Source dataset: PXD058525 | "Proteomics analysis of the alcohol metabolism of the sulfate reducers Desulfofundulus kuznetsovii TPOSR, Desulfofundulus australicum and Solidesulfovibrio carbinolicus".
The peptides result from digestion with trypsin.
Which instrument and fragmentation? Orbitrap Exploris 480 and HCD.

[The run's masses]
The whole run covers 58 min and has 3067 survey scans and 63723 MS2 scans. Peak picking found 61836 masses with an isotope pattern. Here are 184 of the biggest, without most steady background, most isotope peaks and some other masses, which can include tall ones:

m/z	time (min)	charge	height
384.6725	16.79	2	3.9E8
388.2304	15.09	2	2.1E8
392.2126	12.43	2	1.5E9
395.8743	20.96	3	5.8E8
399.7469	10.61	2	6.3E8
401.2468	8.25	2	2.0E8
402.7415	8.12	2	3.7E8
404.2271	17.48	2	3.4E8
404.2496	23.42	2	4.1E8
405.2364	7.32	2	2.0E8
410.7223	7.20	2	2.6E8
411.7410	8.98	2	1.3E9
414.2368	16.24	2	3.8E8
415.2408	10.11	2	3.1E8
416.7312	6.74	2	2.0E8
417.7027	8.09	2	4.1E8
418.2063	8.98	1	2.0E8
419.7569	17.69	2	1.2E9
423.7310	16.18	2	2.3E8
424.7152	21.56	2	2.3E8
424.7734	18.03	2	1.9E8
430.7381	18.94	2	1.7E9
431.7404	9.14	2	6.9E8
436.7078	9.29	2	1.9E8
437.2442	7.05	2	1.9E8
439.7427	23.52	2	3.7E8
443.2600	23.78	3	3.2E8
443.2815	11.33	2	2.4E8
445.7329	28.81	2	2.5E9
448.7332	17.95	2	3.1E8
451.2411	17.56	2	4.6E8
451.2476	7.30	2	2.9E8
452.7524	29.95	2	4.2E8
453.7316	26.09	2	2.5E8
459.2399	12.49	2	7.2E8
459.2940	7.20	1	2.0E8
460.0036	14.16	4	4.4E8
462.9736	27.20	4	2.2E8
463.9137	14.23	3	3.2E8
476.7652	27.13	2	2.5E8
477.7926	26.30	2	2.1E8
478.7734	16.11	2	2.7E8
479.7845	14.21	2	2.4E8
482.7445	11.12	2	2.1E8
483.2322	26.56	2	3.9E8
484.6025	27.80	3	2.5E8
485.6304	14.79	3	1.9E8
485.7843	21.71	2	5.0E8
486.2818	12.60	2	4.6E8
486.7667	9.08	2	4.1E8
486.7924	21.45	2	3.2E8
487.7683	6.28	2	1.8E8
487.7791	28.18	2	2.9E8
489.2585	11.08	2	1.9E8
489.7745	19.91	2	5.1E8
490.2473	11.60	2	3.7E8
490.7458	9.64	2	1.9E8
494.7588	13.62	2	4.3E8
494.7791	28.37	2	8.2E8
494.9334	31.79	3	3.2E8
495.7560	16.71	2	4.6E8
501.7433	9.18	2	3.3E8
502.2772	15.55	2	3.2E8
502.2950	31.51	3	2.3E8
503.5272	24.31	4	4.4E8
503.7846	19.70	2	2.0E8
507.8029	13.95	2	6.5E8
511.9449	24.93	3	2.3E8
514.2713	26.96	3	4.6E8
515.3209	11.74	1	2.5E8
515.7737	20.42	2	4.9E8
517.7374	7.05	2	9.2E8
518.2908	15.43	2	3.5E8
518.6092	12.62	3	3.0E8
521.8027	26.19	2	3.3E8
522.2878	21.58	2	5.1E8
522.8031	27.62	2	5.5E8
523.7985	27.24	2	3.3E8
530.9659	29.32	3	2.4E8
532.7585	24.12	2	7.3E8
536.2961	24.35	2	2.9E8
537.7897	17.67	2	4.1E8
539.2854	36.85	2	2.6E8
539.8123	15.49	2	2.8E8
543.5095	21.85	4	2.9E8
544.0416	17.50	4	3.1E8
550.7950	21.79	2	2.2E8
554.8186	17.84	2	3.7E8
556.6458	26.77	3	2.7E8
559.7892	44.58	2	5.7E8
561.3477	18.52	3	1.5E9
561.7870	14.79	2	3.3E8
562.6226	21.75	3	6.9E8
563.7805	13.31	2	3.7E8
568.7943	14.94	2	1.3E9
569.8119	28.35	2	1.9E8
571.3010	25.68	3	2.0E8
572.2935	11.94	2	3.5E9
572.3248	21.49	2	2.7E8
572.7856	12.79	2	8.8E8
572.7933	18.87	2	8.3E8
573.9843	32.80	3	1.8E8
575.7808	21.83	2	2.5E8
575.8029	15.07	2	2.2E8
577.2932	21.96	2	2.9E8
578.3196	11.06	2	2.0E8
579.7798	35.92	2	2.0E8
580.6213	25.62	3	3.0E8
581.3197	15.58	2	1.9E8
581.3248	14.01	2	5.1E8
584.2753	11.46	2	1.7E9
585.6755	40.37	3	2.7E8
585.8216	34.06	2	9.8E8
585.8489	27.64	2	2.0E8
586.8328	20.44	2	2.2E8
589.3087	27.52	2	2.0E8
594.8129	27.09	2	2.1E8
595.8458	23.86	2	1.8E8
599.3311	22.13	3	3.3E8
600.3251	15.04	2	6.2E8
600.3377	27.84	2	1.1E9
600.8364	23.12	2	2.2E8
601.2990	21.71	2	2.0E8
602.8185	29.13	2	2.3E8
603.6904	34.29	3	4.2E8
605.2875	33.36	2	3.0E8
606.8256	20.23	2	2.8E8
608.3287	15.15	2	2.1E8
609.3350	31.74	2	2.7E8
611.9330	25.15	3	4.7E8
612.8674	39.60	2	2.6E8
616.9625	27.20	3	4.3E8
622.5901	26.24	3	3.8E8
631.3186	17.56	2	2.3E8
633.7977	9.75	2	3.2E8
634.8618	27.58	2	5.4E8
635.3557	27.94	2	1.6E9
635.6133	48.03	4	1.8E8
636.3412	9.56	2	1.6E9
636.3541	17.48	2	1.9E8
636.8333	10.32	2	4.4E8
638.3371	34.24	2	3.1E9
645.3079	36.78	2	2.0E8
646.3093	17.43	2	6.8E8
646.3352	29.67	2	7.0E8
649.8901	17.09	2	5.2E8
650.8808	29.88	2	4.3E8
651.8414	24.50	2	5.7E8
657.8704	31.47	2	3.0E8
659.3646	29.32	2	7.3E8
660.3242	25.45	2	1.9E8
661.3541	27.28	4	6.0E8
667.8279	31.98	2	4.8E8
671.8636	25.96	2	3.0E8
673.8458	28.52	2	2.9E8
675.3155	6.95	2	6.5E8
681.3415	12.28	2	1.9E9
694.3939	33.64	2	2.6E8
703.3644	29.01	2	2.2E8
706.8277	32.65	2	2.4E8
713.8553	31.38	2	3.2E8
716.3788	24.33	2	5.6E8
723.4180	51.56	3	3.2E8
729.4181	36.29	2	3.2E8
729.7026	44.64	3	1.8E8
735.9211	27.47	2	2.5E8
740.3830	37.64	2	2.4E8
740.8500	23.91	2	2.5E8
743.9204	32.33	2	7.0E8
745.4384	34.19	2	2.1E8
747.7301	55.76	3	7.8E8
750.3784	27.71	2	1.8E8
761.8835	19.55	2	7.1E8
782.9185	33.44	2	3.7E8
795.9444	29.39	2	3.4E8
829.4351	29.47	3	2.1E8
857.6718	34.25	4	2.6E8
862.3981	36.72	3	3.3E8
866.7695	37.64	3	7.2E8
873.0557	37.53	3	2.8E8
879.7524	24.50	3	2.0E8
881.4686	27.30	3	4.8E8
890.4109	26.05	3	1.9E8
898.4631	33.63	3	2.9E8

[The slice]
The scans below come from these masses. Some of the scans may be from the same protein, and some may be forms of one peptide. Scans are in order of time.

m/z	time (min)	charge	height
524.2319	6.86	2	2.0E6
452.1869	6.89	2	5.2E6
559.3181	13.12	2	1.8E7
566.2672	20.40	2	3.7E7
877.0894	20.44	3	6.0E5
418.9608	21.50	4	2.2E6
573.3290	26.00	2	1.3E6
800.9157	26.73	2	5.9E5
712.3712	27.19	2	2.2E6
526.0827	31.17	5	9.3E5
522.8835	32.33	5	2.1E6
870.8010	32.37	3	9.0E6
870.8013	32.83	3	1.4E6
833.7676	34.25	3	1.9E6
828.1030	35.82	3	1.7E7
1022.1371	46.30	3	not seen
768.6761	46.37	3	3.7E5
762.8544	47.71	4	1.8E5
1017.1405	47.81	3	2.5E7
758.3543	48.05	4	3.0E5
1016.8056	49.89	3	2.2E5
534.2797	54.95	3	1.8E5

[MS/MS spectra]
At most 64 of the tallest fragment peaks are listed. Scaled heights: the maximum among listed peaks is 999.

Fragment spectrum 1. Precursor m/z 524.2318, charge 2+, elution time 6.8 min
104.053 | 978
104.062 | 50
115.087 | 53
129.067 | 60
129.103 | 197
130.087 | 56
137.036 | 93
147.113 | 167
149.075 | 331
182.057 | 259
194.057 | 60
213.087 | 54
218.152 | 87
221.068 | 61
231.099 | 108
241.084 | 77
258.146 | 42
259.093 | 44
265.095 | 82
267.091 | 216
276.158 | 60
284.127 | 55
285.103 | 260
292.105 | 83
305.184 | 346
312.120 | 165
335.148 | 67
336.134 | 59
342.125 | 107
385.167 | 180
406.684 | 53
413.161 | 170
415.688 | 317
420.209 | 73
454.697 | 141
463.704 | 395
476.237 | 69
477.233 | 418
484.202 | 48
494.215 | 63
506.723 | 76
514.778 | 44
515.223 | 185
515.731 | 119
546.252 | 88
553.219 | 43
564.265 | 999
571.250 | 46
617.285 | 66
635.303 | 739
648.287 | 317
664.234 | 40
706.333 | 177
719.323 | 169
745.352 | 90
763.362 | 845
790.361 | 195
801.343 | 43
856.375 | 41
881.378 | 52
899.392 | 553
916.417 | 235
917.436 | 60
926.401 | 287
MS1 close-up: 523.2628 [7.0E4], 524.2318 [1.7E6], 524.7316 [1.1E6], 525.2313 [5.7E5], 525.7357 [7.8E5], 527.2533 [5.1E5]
Interpreted peaks:
147.11: y1
218.15: y2
305.18: y3
420.21: y4
477.23: y5
564.27: y6
635.30: y7
706.33: y8
763.36: y9
285.10: b2
342.13: b3
413.16: b4
484.20: b5
129.10: y1-H2O
130.09: y1-NH3
546.25: y6-H2O
617.29: y7-H2O
745.35: y9-H2O
267.09: b2-H2O
553.22: b6-H2O
385.17: a4
515.22: parent-H2O++
129.07: internal-GA
104.05: immonium M
ID: M[Oxidation]HGAASGDSAK
Est. probability: 98%
Protein: sulfate adenylyltransferase (sat, A0A4P6HMC6, Solidesulfovibrio carbinolicus)

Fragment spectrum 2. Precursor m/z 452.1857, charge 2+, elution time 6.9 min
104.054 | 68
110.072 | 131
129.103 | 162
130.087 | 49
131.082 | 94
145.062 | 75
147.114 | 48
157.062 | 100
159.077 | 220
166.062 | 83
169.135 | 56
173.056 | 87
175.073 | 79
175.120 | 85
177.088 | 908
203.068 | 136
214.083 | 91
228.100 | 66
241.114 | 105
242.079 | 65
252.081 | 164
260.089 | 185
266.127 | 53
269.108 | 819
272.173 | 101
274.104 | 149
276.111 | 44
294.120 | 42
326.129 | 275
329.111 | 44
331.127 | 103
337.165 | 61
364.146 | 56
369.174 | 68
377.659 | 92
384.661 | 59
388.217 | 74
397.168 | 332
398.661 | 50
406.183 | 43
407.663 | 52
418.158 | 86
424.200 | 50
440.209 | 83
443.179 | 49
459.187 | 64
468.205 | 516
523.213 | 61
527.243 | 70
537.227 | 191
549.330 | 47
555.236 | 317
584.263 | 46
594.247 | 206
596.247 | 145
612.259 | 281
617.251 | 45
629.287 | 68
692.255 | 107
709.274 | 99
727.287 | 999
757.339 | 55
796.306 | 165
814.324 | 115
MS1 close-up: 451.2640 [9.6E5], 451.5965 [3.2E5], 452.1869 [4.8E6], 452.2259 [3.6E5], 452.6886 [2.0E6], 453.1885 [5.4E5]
Interpreted peaks:
177.09: y2
269.11: b2
326.13: b3
397.17: b4
468.21: b5
555.24: b6
612.26: b7
727.29: b8
364.15: b8++
814.32: b9
407.66: b9++
159.08: y2-H2O
274.10: y3-H2O
331.13: y4-H2O
418.16: y5-H2O
617.25: y8-H2O
377.66: y9-H2O++
537.23: b6-H2O
594.25: b7-H2O
709.27: b8-H2O
796.31: b9-H2O
398.66: b9-H2O++
241.11: a2
369.17: a4
440.21: a5
527.24: a6
584.26: a7
443.18: parent-H2O++
145.06: internal-SG
173.06: internal-GD
175.07: internal-DS-CO
203.07: internal-DS
242.08: internal-SGD-H2O
260.09: internal-SGD
266.13: internal-HGA
337.17: internal-HGAA
104.05: immonium M
110.07: immonium H
ID: MHGAASGDSA
Est. probability: 99%
Protein: sulfate adenylyltransferase (sat, A0A4P6HMC6, Solidesulfovibrio carbinolicus)

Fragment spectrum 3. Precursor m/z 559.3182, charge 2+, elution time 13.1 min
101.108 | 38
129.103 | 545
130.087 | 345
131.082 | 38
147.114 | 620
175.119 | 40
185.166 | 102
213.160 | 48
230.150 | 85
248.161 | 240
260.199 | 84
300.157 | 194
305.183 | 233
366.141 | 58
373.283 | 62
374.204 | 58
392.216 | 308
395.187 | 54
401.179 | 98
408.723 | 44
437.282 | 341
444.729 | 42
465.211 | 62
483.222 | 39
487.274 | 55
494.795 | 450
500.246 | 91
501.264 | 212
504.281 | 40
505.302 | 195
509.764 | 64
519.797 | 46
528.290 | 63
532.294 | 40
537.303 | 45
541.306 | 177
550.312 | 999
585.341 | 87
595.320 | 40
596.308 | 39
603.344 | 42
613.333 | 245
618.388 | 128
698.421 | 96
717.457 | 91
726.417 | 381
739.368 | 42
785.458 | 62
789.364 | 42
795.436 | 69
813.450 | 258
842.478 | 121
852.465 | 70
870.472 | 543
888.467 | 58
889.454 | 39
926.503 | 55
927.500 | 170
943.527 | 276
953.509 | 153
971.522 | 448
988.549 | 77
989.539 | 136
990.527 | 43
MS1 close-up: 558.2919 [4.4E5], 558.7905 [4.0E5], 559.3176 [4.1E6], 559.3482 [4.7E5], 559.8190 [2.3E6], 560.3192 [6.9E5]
Interpreted peaks:
147.11: y1
248.16: y2
305.18: y3
392.22: y4
505.30: y5
618.39: y6
717.46: y7
437.28: y8++
494.80: y9++
401.18: b3
500.25: b4
613.33: b5
726.42: b6
813.45: b7
870.47: b8
971.52: b9
129.10: y1-H2O
130.09: y1-NH3
230.15: y2-H2O
374.20: y4-H2O
483.22: b4-NH3
595.32: b5-H2O
596.31: b5-NH3
795.44: b7-H2O
852.47: b8-H2O
953.51: b9-H2O
585.34: a5
698.42: a6
785.46: a7
842.48: a8
943.53: a9
550.31: parent-H2O++
185.17: internal-VI-CO
213.16: internal-VI
101.11: immonium K
ID: EDRVILSGTK
Est. probability: 99%
Protein: sulfate adenylyltransferase (sat, A0A4P6HMC6, Solidesulfovibrio carbinolicus)

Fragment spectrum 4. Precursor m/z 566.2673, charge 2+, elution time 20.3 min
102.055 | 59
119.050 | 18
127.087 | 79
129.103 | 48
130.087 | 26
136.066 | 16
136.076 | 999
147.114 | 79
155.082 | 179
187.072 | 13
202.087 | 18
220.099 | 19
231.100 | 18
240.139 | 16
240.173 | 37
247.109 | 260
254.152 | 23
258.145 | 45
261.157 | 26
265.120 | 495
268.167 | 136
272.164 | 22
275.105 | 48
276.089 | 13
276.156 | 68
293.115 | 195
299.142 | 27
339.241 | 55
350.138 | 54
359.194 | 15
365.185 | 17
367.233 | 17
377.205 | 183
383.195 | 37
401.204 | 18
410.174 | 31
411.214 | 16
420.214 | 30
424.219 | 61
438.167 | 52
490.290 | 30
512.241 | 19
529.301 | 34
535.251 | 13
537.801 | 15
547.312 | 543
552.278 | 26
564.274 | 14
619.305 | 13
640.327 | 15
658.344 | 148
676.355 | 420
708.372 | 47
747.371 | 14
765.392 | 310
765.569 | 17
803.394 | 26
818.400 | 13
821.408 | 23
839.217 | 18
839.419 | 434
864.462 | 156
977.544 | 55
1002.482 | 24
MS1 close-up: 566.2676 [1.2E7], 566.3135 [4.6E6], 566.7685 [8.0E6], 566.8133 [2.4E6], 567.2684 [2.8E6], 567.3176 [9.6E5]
Interpreted peaks:
147.11: y1
276.16: y2
377.21: y3
490.29: y4
547.31: y5
676.36: y6
839.42: y7
420.21: y7++
1002.48: y8
293.12: b2
129.10: y1-H2O
130.09: y1-NH3
258.15: y2-H2O
359.19: y3-H2O
529.30: y5-H2O
658.34: y6-H2O
821.41: y7-H2O
275.11: b2-H2O
438.17: b3-H2O
102.06: a1
265.12: a2
187.07: internal-EG
231.10: internal-TE
254.15: internal-GLT-H2O
272.16: internal-GLT
350.14: internal-YEG
401.20: internal-EGLT
136.08: immonium Y
ID: EYYEGLTEK
Est. probability: 99%
Protein: sulfate adenylyltransferase (sat, A0A4P6HMC6, Solidesulfovibrio carbinolicus)
Probably co-isolated: GPLVGGVQYGGK, 2+, precursor 566.32. Ions: b2 155.08, y3 261.16, b3 268.17, y4 424.22, y5 552.28, y7 708.37, y8 765.39, y9 864.46, y10 977.54

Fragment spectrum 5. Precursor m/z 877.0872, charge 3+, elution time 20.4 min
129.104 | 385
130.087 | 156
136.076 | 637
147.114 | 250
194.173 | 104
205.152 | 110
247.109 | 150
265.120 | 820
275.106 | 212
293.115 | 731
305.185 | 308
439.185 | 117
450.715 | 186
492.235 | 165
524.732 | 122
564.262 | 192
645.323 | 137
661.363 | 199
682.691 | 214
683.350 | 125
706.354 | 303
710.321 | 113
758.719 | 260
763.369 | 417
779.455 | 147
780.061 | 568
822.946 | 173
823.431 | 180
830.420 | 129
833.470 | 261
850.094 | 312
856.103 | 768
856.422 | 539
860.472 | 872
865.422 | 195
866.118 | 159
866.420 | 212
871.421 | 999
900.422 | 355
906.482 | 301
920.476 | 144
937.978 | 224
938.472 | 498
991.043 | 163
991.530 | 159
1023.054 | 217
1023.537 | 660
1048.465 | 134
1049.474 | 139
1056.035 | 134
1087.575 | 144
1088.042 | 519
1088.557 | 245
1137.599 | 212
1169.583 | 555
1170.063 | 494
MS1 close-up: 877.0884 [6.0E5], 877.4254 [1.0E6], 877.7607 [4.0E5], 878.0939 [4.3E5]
Relative to scan 1, the neutral mass is about 1581.79 Da heavier. Shared peaks include that scan's y1, y3, y6 and y9.
Interpreted peaks:
147.11: y1
305.19: y3
564.26: y6
763.37: y9
900.42: y10
450.72: y10++
937.98: y18++
293.12: b2
865.42: b14++
129.10: y1-H2O
130.09: y1-NH3
275.11: b2-H2O
856.42: b14-H2O++
265.12: a2
871.42: parent-NH3+++
136.08: immonium Y
938.47: y18++ iso1
ID: EYYEGLTEKVEIKM[Oxidation]HGAASGDSAK
Est. probability: 90%
Protein: sulfate adenylyltransferase (sat, A0A4P6HMC6, Solidesulfovibrio carbinolicus)

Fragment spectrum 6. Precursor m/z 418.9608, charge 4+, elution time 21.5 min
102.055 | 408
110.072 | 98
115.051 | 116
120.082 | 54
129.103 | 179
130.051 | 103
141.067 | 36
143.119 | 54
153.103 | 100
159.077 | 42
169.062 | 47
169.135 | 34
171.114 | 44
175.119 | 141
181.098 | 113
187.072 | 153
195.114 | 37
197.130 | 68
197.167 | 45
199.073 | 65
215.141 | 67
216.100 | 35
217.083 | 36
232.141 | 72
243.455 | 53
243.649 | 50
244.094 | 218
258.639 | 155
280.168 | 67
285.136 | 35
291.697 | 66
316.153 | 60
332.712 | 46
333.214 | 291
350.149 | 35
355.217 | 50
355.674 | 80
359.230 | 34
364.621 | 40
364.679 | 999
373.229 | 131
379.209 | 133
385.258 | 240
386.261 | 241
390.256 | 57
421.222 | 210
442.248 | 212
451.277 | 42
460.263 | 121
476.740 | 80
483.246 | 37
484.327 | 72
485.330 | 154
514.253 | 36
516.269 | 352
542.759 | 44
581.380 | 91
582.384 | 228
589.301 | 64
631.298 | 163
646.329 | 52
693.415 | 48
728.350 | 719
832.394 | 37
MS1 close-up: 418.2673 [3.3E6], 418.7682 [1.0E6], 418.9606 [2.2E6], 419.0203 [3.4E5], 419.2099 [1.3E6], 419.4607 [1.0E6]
Interpreted peaks:
175.12: y1
232.14: y2
379.21: y3
516.27: y4
258.64: y4++
631.30: y5
316.15: y5++
728.35: y6
364.68: y6++
243.46: y6+++
421.22: y7++
514.25: y9++
542.76: y10++
373.23: b3
460.26: b4
589.30: b5
646.33: b6
832.39: b8
355.67: y6-H2O++
476.74: y8-H2O++
355.22: b3-H2O
442.25: b4-H2O
115.05: internal-GG
159.08: internal-EG-CO
169.06: internal-EG-H2O
187.07: internal-EG
199.07: internal-SE-H2O
217.08: internal-SE
244.09: internal-EGG
285.14: internal-HF
350.15: internal-PDH
102.06: immonium E
110.07: immonium H
120.08: immonium F
ID: KMLSEGGEIPDHFGR
Est. probability: 99%
Protein: sulfate adenylyltransferase (sat, A0A4P6HMC6, Solidesulfovibrio carbinolicus)

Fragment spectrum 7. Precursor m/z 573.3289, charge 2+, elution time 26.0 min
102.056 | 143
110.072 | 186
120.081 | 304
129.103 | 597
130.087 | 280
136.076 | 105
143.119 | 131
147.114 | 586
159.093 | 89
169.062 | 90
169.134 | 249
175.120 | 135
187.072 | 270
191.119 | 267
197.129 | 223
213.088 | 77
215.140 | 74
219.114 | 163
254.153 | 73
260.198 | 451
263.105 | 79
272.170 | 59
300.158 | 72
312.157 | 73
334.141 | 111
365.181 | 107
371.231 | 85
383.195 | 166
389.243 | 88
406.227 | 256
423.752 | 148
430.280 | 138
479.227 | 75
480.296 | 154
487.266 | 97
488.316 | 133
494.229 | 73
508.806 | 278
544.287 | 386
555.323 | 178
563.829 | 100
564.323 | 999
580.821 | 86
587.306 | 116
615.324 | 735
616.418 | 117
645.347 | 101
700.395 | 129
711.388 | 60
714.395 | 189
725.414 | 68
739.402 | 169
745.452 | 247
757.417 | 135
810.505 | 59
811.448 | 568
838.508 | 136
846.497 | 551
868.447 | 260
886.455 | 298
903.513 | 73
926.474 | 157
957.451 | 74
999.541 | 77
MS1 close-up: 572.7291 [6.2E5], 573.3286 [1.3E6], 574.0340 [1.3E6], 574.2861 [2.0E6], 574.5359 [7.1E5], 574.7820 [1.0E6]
Interpreted peaks:
147.11: y1
260.20: y2
389.24: y3
488.32: y4
745.45: y6
846.50: y7
423.75: y7++
480.30: y8++
508.81: y9++
187.07: b2
300.16: b3
757.42: b7
886.46: b8
999.54: b9
129.10: y1-H2O
130.09: y1-NH3
371.23: y3-H2O
169.06: b2-H2O
383.20: b4-H2O
739.40: b7-H2O
868.45: b8-H2O
102.06: a1
564.32: parent-H2O++
197.13: internal-LT-H2O
215.14: internal-LT
ID: EGLTEKVEIK
Est. probability: 99%
Protein: sulfate adenylyltransferase (sat, A0A4P6HMC6, Solidesulfovibrio carbinolicus)

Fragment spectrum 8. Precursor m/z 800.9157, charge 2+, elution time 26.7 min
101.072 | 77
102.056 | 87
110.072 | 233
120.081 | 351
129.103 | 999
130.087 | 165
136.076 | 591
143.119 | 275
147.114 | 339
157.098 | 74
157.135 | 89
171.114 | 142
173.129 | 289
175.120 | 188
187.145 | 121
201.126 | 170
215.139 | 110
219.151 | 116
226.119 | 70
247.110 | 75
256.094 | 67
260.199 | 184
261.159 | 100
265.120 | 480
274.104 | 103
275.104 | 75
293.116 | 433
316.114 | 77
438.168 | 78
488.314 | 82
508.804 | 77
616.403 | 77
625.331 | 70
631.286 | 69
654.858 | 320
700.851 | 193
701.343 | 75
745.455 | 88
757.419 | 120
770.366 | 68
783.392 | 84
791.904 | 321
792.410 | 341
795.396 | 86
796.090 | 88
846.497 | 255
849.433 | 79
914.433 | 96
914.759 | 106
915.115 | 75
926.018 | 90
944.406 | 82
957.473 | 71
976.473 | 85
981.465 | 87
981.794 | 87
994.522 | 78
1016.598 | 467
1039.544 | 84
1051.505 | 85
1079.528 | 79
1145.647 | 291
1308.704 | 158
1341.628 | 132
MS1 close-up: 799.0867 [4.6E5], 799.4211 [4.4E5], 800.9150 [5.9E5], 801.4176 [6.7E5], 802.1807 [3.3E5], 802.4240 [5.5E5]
Relative to scan 7, this peptide measures about 455.17 Da heavier. Shared peaks include that scan's y1, y2, y4, y6, y7 and y9++. Moved by the same mass: scan 7's b8 to 1341.63 (b11 here).
Interpreted peaks:
147.11: y1
260.20: y2
488.31: y4
616.40: y5
745.46: y6
846.50: y7
1016.60: y9
508.80: y9++
1145.65: y10
1308.70: y11
654.86: y11++
293.12: b2
1341.63: b11
129.10: y1-H2O
130.09: y1-NH3
275.10: b2-H2O
438.17: b3-H2O
102.06: a1
265.12: a2
791.90: parent-H2O++
792.41: parent-NH3++
143.12: internal-GL-CO
171.11: internal-GL
187.15: internal-LT-CO
215.14: internal-LT
136.08: immonium Y
ID: EYYEGLTEKVEIK
Est. probability: 99%
Protein: sulfate adenylyltransferase (sat, A0A4P6HMC6, Solidesulfovibrio carbinolicus)

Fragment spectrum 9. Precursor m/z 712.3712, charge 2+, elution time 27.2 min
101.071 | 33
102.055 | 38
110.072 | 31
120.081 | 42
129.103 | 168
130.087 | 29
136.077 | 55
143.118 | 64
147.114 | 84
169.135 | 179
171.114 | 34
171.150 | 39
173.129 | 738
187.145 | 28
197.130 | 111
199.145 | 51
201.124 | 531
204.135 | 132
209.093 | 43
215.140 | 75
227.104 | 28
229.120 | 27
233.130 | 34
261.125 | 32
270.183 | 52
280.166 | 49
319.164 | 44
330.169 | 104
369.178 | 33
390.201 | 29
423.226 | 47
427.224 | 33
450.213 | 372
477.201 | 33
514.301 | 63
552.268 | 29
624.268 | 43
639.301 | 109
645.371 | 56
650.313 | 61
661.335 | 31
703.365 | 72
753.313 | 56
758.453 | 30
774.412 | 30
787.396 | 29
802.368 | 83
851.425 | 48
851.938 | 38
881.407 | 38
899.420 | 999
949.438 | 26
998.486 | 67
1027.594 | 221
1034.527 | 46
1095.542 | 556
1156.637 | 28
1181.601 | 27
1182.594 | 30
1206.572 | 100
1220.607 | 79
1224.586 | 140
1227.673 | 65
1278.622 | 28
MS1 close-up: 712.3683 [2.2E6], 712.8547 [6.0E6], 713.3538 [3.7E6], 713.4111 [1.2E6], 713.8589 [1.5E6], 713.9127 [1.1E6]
Interpreted peaks:
147.11: y1
204.14: y2
319.16: y3
650.31: y6
1181.60: y10
390.20: b3
661.34: b5
774.41: b6
1034.53: b8
1220.61: b10
639.30: b11++
129.10: y1-H2O
130.09: y1-NH3
427.22: b7-H2O++
102.06: a1
215.14: a2
703.37: parent-H2O++
120.08: immonium F
136.08: immonium Y
1182.59: y10 iso1
ID: EIFDRIPYADGK
Est. probability: 90%
Protein: sulfate adenylyltransferase (sat, A0A4P6HMC6, Solidesulfovibrio carbinolicus)

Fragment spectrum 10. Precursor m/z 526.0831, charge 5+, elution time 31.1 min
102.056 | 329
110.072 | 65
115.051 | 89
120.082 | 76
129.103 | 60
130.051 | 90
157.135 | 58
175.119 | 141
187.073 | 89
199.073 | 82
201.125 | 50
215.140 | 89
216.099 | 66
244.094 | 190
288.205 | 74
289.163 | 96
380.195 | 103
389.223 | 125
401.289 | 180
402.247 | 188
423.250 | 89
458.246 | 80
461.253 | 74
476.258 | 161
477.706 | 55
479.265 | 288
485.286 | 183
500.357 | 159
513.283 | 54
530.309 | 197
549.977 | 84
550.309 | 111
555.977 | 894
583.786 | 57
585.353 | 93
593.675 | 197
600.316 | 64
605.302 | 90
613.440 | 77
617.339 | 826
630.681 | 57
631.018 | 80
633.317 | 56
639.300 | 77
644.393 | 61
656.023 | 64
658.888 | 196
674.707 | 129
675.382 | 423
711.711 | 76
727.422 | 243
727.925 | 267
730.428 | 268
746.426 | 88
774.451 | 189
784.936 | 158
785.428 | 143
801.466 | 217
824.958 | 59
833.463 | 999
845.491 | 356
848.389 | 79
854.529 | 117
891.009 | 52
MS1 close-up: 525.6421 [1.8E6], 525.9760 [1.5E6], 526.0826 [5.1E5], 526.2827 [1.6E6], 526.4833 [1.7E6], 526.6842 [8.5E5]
Interpreted peaks:
175.12: y1
288.21: y2
401.29: y3
500.36: y4
613.44: y5
585.35: y10++
658.89: y11++
727.42: y12++
485.29: y12+++
784.94: y13++
833.46: y14++
555.98: y14+++
593.68: y15+++
674.71: y18+++
389.22: b3
476.26: b4
605.30: b5
848.39: b8
824.96: y14-NH3++
458.25: b4-H2O
513.28: parent-CH4SO^5
115.05: internal-GG
187.07: internal-EG
201.13: internal-LS
244.09: internal-EGG
102.06: immonium E
110.07: immonium H
120.08: immonium F
727.93: y12++ iso1
ID: KM[Oxidation]LSEGGEIPDHFGRDEVLVILR
Est. probability: 99%
Protein: sulfate adenylyltransferase (sat, A0A4P6HMC6, Solidesulfovibrio carbinolicus)
Probably co-isolated: ELHVPVVALSQLNR, 3+, precursor 525.64. Ions: y2 289.16, b3 380.20, y3 402.25, b4 479.27, y4 530.31, y5 617.34, b6 675.38, y6 730.43, b7 774.45, y7 801.47, b8 845.49

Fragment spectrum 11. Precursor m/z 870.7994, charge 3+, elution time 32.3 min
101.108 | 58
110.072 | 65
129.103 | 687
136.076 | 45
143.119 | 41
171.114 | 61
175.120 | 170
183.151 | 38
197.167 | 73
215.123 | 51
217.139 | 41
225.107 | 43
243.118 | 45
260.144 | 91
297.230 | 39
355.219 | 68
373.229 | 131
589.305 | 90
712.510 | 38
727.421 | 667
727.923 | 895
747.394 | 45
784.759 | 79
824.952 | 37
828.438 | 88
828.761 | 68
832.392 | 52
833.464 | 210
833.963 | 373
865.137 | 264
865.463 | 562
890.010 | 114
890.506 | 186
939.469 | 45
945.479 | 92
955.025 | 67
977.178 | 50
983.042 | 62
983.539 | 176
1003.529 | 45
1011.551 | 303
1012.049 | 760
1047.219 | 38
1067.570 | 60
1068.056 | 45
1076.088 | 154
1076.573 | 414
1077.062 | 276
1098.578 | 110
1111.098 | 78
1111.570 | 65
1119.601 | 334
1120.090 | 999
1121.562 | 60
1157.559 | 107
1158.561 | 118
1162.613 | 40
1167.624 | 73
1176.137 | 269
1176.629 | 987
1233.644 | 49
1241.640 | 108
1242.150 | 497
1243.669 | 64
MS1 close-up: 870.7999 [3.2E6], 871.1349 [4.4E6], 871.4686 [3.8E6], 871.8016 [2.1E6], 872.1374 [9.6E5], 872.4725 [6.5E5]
Compared with scan 10, this peptide measures about 16.00 Da lighter. The peaks in common include scan 10's y1, y12++ and y14++. Moved by the same mass: scan 10's b3 to 373.23, b5 to 589.31, b8 to 832.39.
Interpreted peaks:
175.12: y1
712.51: y6
727.42: y12++
833.46: y14++
890.01: y15++
983.04: y17++
1011.55: y18++
1176.14: y21++
1241.64: y22++
260.14: b2
373.23: b3
589.31: b5
832.39: b8
945.48: b9
1157.56: b11
824.95: y14-NH3++
1067.57: y19-NH3++
1167.62: y21-NH3++
243.12: b2-NH3
355.22: b3-H2O
101.11: a1
110.07: immonium H
727.92: y12++ iso1
833.96: y14++ iso1
890.51: y15++ iso1
1158.56: b11 iso1
ID: KMLSEGGEIPDHFGRDEVLVILR
Est. probability: 90%
Protein: sulfate adenylyltransferase (sat, A0A4P6HMC6, Solidesulfovibrio carbinolicus)

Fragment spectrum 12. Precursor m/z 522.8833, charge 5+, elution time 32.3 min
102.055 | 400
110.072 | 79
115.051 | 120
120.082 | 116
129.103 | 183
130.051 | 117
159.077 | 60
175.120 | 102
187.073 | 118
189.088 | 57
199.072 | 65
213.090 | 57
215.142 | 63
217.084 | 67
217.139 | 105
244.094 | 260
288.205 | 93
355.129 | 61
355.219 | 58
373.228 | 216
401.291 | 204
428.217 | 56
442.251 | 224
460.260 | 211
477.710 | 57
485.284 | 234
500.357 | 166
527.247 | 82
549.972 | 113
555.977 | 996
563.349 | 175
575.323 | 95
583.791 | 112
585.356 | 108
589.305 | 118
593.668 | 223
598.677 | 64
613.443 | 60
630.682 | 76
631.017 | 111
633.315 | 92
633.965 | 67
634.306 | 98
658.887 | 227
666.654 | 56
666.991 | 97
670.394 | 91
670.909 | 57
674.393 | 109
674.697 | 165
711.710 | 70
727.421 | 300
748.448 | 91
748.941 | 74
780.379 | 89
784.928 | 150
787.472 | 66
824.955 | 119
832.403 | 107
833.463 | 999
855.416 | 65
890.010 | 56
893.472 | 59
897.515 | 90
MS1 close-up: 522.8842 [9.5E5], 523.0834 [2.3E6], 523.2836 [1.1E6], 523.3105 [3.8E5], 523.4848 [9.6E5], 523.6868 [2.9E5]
Same neutral mass as scan 11, at another charge and at about the same time. Recurring here: scan 11's b3, b5, b8, y1, y12++, y14++ and y15++.
Interpreted peaks:
175.12: y1
288.21: y2
401.29: y3
500.36: y4
613.44: y5
585.36: y10++
658.89: y11++
727.42: y12++
485.28: y12+++
784.93: y13++
833.46: y14++
555.98: y14+++
890.01: y15++
593.67: y15+++
674.70: y18+++
373.23: b3
460.26: b4
589.31: b5
832.40: b8
666.65: b18+++
824.96: y14-NH3++
355.22: b3-H2O
442.25: b4-H2O
115.05: internal-GG
159.08: internal-EG-CO
187.07: internal-EG
189.09: internal-SE-CO
199.07: internal-SE-H2O
213.09: internal-PD
217.08: internal-SE
244.09: internal-EGG
102.06: immonium E
110.07: immonium H
120.08: immonium F
666.99: b18+++ iso1
ID: KMLSEGGEIPDHFGRDEVLVILR
Est. probability: 99%
Protein: sulfate adenylyltransferase (sat, A0A4P6HMC6, Solidesulfovibrio carbinolicus)

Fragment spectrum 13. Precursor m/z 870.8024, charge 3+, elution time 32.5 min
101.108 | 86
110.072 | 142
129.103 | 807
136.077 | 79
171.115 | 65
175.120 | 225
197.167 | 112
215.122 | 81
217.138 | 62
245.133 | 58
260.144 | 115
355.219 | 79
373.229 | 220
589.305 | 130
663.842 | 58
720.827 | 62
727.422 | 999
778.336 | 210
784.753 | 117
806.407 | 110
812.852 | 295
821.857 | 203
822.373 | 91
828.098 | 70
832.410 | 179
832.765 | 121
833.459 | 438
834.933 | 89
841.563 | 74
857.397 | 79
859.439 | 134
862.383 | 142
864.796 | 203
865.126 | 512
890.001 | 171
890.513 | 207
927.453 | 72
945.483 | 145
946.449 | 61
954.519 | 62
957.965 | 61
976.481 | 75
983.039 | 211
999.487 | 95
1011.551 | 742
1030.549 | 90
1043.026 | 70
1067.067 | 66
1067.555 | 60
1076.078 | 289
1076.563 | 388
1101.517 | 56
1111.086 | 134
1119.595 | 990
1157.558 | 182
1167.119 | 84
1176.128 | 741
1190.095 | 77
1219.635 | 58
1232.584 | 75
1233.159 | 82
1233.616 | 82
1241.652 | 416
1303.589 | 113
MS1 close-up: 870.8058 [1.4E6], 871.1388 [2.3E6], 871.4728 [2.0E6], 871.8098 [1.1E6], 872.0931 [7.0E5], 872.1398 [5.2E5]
Same neutral mass as scan 12, in a different charge state and at about the same time. Shared peaks include that scan's b3, b5, y1, y12++, y14++ and y15++.
Interpreted peaks:
175.12: y1
841.56: y7
727.42: y12++
833.46: y14++
890.00: y15++
954.52: y16++
983.04: y17++
1011.55: y18++
1076.08: y19++
1119.60: y20++
1176.13: y21++
1241.65: y22++
828.10: y22+++
260.14: b2
373.23: b3
589.31: b5
945.48: b9
1157.56: b11
999.49: b18++
1067.07: y19-H2O++
1067.56: y19-NH3++
1111.09: y20-NH3++
1167.12: y21-H2O++
355.22: b3-H2O
101.11: a1
864.80: parent-H2O+++
865.13: parent-NH3+++
217.14: internal-ML-CO
245.13: internal-ML
110.07: immonium H
ID: KMLSEGGEIPDHFGRDEVLVILR
Est. probability: 99%
Protein: sulfate adenylyltransferase (sat, A0A4P6HMC6, Solidesulfovibrio carbinolicus)

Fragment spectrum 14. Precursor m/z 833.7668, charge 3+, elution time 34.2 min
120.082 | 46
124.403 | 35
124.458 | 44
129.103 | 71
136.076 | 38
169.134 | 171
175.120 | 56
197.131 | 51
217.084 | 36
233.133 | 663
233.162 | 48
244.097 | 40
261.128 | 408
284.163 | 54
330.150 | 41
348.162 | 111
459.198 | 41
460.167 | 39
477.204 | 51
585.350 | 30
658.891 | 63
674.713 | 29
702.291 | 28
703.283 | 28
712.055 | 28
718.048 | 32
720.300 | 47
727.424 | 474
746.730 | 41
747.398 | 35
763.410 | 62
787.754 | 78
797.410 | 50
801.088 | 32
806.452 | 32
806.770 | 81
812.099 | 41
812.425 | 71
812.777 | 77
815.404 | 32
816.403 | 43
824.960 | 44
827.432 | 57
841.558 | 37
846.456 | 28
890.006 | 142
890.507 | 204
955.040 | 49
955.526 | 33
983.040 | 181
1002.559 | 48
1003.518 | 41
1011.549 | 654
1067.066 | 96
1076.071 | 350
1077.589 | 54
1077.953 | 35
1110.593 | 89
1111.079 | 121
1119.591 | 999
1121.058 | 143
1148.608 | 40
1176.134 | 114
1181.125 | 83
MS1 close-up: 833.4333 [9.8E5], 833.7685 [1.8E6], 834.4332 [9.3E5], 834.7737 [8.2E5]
Interpreted peaks:
175.12: y1
841.56: y7
585.35: y10++
658.89: y11++
727.42: y12++
890.01: y15++
983.04: y17++
1011.55: y18++
1076.07: y19++
1119.59: y20++
746.73: y20+++
1176.13: y21++
261.13: b2
348.16: b3
477.20: b4
720.30: b7
824.96: y14-NH3++
1002.56: y18-H2O++
1067.07: y19-H2O++
1110.59: y20-H2O++
1111.08: y20-NH3++
197.13: b2-CH4SO
284.16: b3-CH4SO
330.15: b3-H2O
459.20: b4-H2O
702.29: b7-H2O
233.13: a2
812.10: parent-CH4SO+++
827.43: parent-H2O+++
217.08: internal-SE
244.10: internal-EGG
120.08: immonium F
890.51: y15++ iso1
ID: M[Oxidation]LSEGGEIPDHFGRDEVLVILR with an M+1 precursor
Est. probability: 99%
Protein: sulfate adenylyltransferase (sat, A0A4P6HMC6, Solidesulfovibrio carbinolicus)

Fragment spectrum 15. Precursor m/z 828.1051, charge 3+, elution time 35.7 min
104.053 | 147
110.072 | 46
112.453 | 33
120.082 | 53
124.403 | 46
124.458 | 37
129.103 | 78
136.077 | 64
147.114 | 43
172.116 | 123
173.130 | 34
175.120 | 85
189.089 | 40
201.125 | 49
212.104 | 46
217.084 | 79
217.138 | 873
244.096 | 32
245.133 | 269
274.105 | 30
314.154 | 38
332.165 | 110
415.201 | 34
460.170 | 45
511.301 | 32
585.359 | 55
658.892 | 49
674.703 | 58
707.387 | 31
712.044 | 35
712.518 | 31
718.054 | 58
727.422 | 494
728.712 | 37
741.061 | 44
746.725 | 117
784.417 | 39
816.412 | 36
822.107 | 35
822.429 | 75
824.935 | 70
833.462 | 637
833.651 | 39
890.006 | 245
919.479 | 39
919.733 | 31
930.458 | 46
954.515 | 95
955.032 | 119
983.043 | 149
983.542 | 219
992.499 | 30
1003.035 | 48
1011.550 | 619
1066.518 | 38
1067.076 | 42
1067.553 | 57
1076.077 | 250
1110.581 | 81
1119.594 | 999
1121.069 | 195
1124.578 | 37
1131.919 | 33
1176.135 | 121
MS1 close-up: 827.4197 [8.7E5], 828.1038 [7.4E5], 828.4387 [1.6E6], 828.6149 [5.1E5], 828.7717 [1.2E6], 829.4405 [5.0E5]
Relative to scan 11, the neutral mass is about 128.08 Da lighter. Shared peaks include scan 11's y1, y6, y12++, y14++, y15++, y17++, y18++ and y21++.
Interpreted peaks:
175.12: y1
712.52: y6
585.36: y10++
658.89: y11++
727.42: y12++
833.46: y14++
890.01: y15++
954.52: y16++
983.04: y17++
1011.55: y18++
1076.08: y19++
1119.59: y20++
746.73: y20+++
1176.14: y21++
784.42: y21+++
245.13: b2
332.17: b3
1003.04: y18-NH3++
1067.08: y19-H2O++
1067.55: y19-NH3++
1110.58: y20-H2O++
314.15: b3-H2O
217.14: a2
822.11: parent-H2O+++
822.43: parent-NH3+++
173.13: internal-LS-CO
189.09: internal-SE-CO
201.13: internal-LS
217.08: internal-SE
244.10: internal-EGG
274.11: internal-SEG
104.05: immonium M
110.07: immonium H
120.08: immonium F
983.54: y17++ iso1
ID: MLSEGGEIPDHFGRDEVLVILR
Est. probability: 99%
Protein: sulfate adenylyltransferase (sat, A0A4P6HMC6, Solidesulfovibrio carbinolicus)

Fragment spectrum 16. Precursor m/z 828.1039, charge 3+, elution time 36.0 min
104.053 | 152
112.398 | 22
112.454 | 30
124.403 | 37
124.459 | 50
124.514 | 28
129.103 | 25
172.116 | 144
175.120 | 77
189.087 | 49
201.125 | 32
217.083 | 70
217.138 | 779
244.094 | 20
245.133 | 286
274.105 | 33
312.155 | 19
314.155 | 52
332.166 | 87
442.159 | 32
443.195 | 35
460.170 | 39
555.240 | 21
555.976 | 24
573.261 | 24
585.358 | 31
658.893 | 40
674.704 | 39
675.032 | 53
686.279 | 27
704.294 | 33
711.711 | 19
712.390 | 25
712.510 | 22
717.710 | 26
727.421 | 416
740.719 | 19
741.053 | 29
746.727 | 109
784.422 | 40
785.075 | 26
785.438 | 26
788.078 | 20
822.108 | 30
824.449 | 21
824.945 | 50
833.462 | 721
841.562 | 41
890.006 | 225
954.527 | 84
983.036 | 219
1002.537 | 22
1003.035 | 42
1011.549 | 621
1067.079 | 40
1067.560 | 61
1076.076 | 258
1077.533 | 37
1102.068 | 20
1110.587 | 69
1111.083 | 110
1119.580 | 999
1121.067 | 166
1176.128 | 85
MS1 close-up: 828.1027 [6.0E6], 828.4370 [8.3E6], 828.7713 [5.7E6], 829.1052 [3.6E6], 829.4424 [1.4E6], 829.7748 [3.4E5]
Same precursor as scan 15 and at about the same time. The peaks in common include that scan's y16++, y17++, y18++, y19++, y20++, y20+++, y21++ and y21+++.
Interpreted peaks:
175.12: y1
712.51: y6
841.56: y7
585.36: y10++
658.89: y11++
727.42: y12++
833.46: y14++
890.01: y15++
954.53: y16++
983.04: y17++
1011.55: y18++
1076.08: y19++
1119.58: y20++
746.73: y20+++
1176.13: y21++
784.42: y21+++
245.13: b2
332.17: b3
704.29: b7
824.45: y14-H2O++
824.95: y14-NH3++
1002.54: y18-H2O++
1003.04: y18-NH3++
1067.56: y19-NH3++
1110.59: y20-H2O++
1111.08: y20-NH3++
314.16: b3-H2O
443.20: b4-H2O
686.28: b7-H2O
217.14: a2
189.09: internal-SE-CO
201.13: internal-LS
217.08: internal-SE
244.09: internal-EGG
274.11: internal-SEG
104.05: immonium M
ID: MLSEGGEIPDHFGRDEVLVILR
Est. probability: 99%
Protein: sulfate adenylyltransferase (sat, A0A4P6HMC6, Solidesulfovibrio carbinolicus)

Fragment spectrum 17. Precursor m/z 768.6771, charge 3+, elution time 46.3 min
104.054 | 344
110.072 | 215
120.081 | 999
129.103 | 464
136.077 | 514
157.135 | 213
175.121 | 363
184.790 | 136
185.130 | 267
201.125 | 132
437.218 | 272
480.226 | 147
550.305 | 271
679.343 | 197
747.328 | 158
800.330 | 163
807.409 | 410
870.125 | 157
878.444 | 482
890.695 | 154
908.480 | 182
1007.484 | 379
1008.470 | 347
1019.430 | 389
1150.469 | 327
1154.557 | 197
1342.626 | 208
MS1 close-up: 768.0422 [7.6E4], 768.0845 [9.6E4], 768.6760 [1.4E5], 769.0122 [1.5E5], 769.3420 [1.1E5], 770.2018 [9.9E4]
Interpreted peaks:
175.12: y1
437.22: y3
550.31: y4
679.34: y5
807.41: y6
878.44: y7
1007.48: y8
1154.56: y9
1342.63: y11
480.23: b5
1019.43: b10
1150.47: b11
104.05: immonium M
110.07: immonium H
120.08: immonium F
136.08: immonium Y
ID: DHAGVGDFYGMFEAQEIFDR
Est. probability: 99%
Protein: sulfate adenylyltransferase (sat, A0A4P6HMC6, Solidesulfovibrio carbinolicus)

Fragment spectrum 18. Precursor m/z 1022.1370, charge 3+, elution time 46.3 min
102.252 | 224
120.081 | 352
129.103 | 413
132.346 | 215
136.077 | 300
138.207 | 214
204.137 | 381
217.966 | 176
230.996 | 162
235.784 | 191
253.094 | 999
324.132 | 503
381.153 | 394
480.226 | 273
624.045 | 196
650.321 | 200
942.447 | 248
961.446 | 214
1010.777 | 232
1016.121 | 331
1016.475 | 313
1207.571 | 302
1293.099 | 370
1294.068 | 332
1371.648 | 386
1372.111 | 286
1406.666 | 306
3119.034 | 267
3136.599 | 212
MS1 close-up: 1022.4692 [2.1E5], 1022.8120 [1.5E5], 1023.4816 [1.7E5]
Interpreted peaks:
204.14: y2
650.32: y6
1293.10: y22++
1406.67: y25++
253.09: b2
324.13: b3
381.15: b4
480.23: b5
129.10: y1-H2O
1016.48: parent-NH3+++
120.08: immonium F
136.08: immonium Y
ID: DHAGVGDFYGM[Oxidation]FEAQEIFDRIPYADGK
Est. probability: 60%
Protein: sulfate adenylyltransferase (sat, A0A4P6HMC6, Solidesulfovibrio carbinolicus), if the peptide is right

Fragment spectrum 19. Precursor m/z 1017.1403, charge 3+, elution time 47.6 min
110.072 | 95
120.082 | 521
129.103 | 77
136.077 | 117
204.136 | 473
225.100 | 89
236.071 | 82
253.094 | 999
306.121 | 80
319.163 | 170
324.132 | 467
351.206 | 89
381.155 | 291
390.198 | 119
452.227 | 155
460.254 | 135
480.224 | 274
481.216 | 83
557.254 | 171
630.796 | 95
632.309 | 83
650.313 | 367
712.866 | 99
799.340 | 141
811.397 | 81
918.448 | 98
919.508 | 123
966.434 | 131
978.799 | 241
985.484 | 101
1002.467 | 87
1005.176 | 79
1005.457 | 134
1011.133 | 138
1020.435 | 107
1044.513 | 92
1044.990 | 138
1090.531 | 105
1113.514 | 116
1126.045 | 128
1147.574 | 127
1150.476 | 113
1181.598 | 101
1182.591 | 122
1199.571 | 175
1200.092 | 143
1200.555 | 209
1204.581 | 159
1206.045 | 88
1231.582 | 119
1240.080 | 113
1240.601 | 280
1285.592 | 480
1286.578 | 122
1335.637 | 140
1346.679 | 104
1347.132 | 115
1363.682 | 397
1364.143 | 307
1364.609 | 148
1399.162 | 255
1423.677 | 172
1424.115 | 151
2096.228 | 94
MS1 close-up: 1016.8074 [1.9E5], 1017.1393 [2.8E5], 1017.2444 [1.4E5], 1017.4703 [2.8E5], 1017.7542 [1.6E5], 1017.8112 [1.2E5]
Compared with scan 9, the neutral mass is about 1625.67 Da heavier. The peaks in common include that scan's y2, y3, y6 and y10.
Interpreted peaks:
204.14: y2
319.16: y3
390.20: y4
650.31: y6
919.51: y8
460.25: y8++
1181.60: y10
1044.51: y18++
1126.05: y19++
1199.57: y20++
1285.59: y22++
1399.16: y25++
978.80: y26+++
253.09: b2
324.13: b3
381.16: b4
480.22: b5
799.34: b8
1150.48: b11
1200.56: b21++
129.10: y1-H2O
632.31: y6-H2O
306.12: b3-H2O
1240.08: b22-H2O++
225.10: a2
452.23: a5
1011.13: parent-H2O+++
110.07: immonium H
120.08: immonium F
136.08: immonium Y
1182.59: y10 iso1
ID: DHAGVGDFYGMFEAQ[Deamidated]EIFDRIPYADGK
Est. probability: 65%
Protein: sulfate adenylyltransferase (sat, A0A4P6HMC6, Solidesulfovibrio carbinolicus), if the peptide is right

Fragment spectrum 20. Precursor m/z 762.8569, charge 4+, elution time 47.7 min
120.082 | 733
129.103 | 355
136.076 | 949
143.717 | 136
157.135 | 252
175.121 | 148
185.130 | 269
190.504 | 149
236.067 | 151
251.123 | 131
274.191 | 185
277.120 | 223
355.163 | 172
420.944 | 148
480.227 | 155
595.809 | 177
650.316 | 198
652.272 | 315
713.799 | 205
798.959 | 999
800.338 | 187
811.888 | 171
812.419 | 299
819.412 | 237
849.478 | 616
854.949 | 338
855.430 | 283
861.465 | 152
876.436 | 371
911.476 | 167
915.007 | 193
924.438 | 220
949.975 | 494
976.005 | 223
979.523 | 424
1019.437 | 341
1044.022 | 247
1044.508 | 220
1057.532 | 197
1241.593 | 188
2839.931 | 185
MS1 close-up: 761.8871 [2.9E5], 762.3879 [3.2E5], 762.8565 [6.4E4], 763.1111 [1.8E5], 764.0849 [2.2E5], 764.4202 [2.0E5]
Interpreted peaks:
650.32: y6
876.44: y15++
949.98: y16++
1044.02: y18++
480.23: b5
652.27: b7
1019.44: b10
713.80: b13++
129.10: y1-H2O
120.08: immonium F
136.08: immonium Y
ID: DHAGVGDFYGMFEAQEIFDRIPYADGK
Est. probability: 90%
Protein: sulfate adenylyltransferase (sat, A0A4P6HMC6, Solidesulfovibrio carbinolicus)

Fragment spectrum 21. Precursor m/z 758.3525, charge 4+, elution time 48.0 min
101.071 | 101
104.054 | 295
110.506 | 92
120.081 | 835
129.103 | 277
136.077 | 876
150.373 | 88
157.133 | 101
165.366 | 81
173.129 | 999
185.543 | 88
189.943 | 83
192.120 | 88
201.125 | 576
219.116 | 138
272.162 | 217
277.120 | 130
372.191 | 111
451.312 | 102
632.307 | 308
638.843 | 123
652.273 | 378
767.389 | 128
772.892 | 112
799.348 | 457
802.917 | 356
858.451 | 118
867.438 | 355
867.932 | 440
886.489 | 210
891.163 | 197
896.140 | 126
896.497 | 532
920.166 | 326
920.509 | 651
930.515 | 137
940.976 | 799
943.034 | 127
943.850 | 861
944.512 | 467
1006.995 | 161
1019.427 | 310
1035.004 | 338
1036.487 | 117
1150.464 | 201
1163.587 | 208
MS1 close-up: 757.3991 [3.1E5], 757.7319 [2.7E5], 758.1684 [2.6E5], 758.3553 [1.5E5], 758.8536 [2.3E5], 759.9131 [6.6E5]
Interpreted peaks:
372.19: y4
632.31: y6
1163.59: y10
638.84: y11++
767.39: y13++
802.92: y14++
867.44: y15++
940.98: y16++
1035.00: y18++
652.27: b7
799.35: b8
1019.43: b10
1150.46: b11
129.10: y1-H2O
277.12: internal-FE
101.07: immonium Q
104.05: immonium M
120.08: immonium F
136.08: immonium Y
ID: DHAGVGDFYGMFEAQEIFDRIPYAD[Dehydrated]GK
Est. probability: 35%
Protein: sulfate adenylyltransferase (sat, A0A4P6HMC6, Solidesulfovibrio carbinolicus), if the peptide is right

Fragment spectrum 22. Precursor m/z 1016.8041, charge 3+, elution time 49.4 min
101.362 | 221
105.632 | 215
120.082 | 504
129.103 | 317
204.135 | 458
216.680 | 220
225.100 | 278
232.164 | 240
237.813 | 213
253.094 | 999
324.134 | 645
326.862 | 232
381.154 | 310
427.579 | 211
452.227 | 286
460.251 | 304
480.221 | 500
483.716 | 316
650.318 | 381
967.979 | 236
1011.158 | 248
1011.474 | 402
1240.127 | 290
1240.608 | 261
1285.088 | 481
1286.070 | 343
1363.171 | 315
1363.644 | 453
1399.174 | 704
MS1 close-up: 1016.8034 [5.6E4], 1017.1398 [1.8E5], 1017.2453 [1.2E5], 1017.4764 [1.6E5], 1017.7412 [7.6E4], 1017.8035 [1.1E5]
Interpreted peaks:
204.14: y2
650.32: y6
460.25: y8++
1285.09: y22++
253.09: b2
324.13: b3
381.15: b4
480.22: b5
129.10: y1-H2O
225.10: a2
452.23: a5
120.08: immonium F
ID: DHAGVGDFYGMFEAQEIFDRIPYADGK
Est. probability: 90%
Protein: sulfate adenylyltransferase (sat, A0A4P6HMC6, Solidesulfovibrio carbinolicus)

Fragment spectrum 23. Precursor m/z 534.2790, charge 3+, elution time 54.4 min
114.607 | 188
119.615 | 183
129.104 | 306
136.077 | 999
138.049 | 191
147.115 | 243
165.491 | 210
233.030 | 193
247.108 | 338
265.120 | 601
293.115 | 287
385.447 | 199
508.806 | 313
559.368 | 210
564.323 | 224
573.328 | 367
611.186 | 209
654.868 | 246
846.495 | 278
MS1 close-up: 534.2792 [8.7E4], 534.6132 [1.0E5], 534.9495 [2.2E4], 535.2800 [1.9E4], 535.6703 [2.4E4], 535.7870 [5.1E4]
The same neutral mass as scan 8, at another charge, but 28 min later. The peaks in common include scan 8's b2, y1, y7, y9++ and y11++.
Interpreted peaks:
147.12: y1
846.50: y7
508.81: y9++
573.33: y10++
654.87: y11++
293.12: b2
129.10: y1-H2O
564.32: y10-H2O++
265.12: a2
136.08: immonium Y
ID: EYYEGLTEKVEIK
Est. probability: 90%
Protein: sulfate adenylyltransferase (sat, A0A4P6HMC6, Solidesulfovibrio carbinolicus)

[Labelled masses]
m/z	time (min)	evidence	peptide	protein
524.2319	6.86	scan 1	M[Oxidation]HGAASGDSAK	sat
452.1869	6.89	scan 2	MHGAASGDSA	sat
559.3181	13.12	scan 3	EDRVILSGTK	sat
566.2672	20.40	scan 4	EYYEGLTEK	sat
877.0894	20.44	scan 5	EYYEGLTEKVEIKM[Oxidation]HGAASGDSAK	sat
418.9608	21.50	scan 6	KMLSEGGEIPDHFGR	sat
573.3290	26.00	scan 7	EGLTEKVEIK	sat
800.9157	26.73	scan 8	EYYEGLTEKVEIK	sat
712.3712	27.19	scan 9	EIFDRIPYADGK	sat
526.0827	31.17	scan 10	KM[Oxidation]LSEGGEIPDHFGRDEVLVILR	sat
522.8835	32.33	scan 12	KMLSEGGEIPDHFGRDEVLVILR	sat
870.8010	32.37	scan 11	KMLSEGGEIPDHFGRDEVLVILR	sat
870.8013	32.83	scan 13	KMLSEGGEIPDHFGRDEVLVILR	sat
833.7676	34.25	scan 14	M[Oxidation]LSEGGEIPDHFGRDEVLVILR with an M+1 precursor	sat
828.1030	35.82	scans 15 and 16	MLSEGGEIPDHFGRDEVLVILR	sat
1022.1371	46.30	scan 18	DHAGVGDFYGM[Oxidation]FEAQEIFDRIPYADGK (uncertain)	sat, if the peptide is right
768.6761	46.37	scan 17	DHAGVGDFYGMFEAQEIFDR	sat
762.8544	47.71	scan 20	DHAGVGDFYGMFEAQEIFDRIPYADGK	sat
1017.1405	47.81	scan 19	DHAGVGDFYGMFEAQ[Deamidated]EIFDRIPYADGK (uncertain)	sat, if the peptide is right
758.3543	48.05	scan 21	DHAGVGDFYGMFEAQEIFDRIPYAD[Dehydrated]GK (only a guess)	sat, if the peptide is right
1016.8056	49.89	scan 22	DHAGVGDFYGMFEAQEIFDRIPYADGK	sat
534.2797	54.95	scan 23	EYYEGLTEKVEIK	sat

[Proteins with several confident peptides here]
- Scans 1, 2, 3, 4, 5, 6, 7, 8, 9, 10, 11, 12, 13, 14, 15, 16, 17, 20, 22 and 23: 13 peptides of sulfate adenylyltransferase (sat, A0A4P6HMC6, Solidesulfovibrio carbinolicus). These scans cover residues 308-334, 372-381 and 384-430 of its 430 residues. Scans 18, 19 and 21 may belong here too.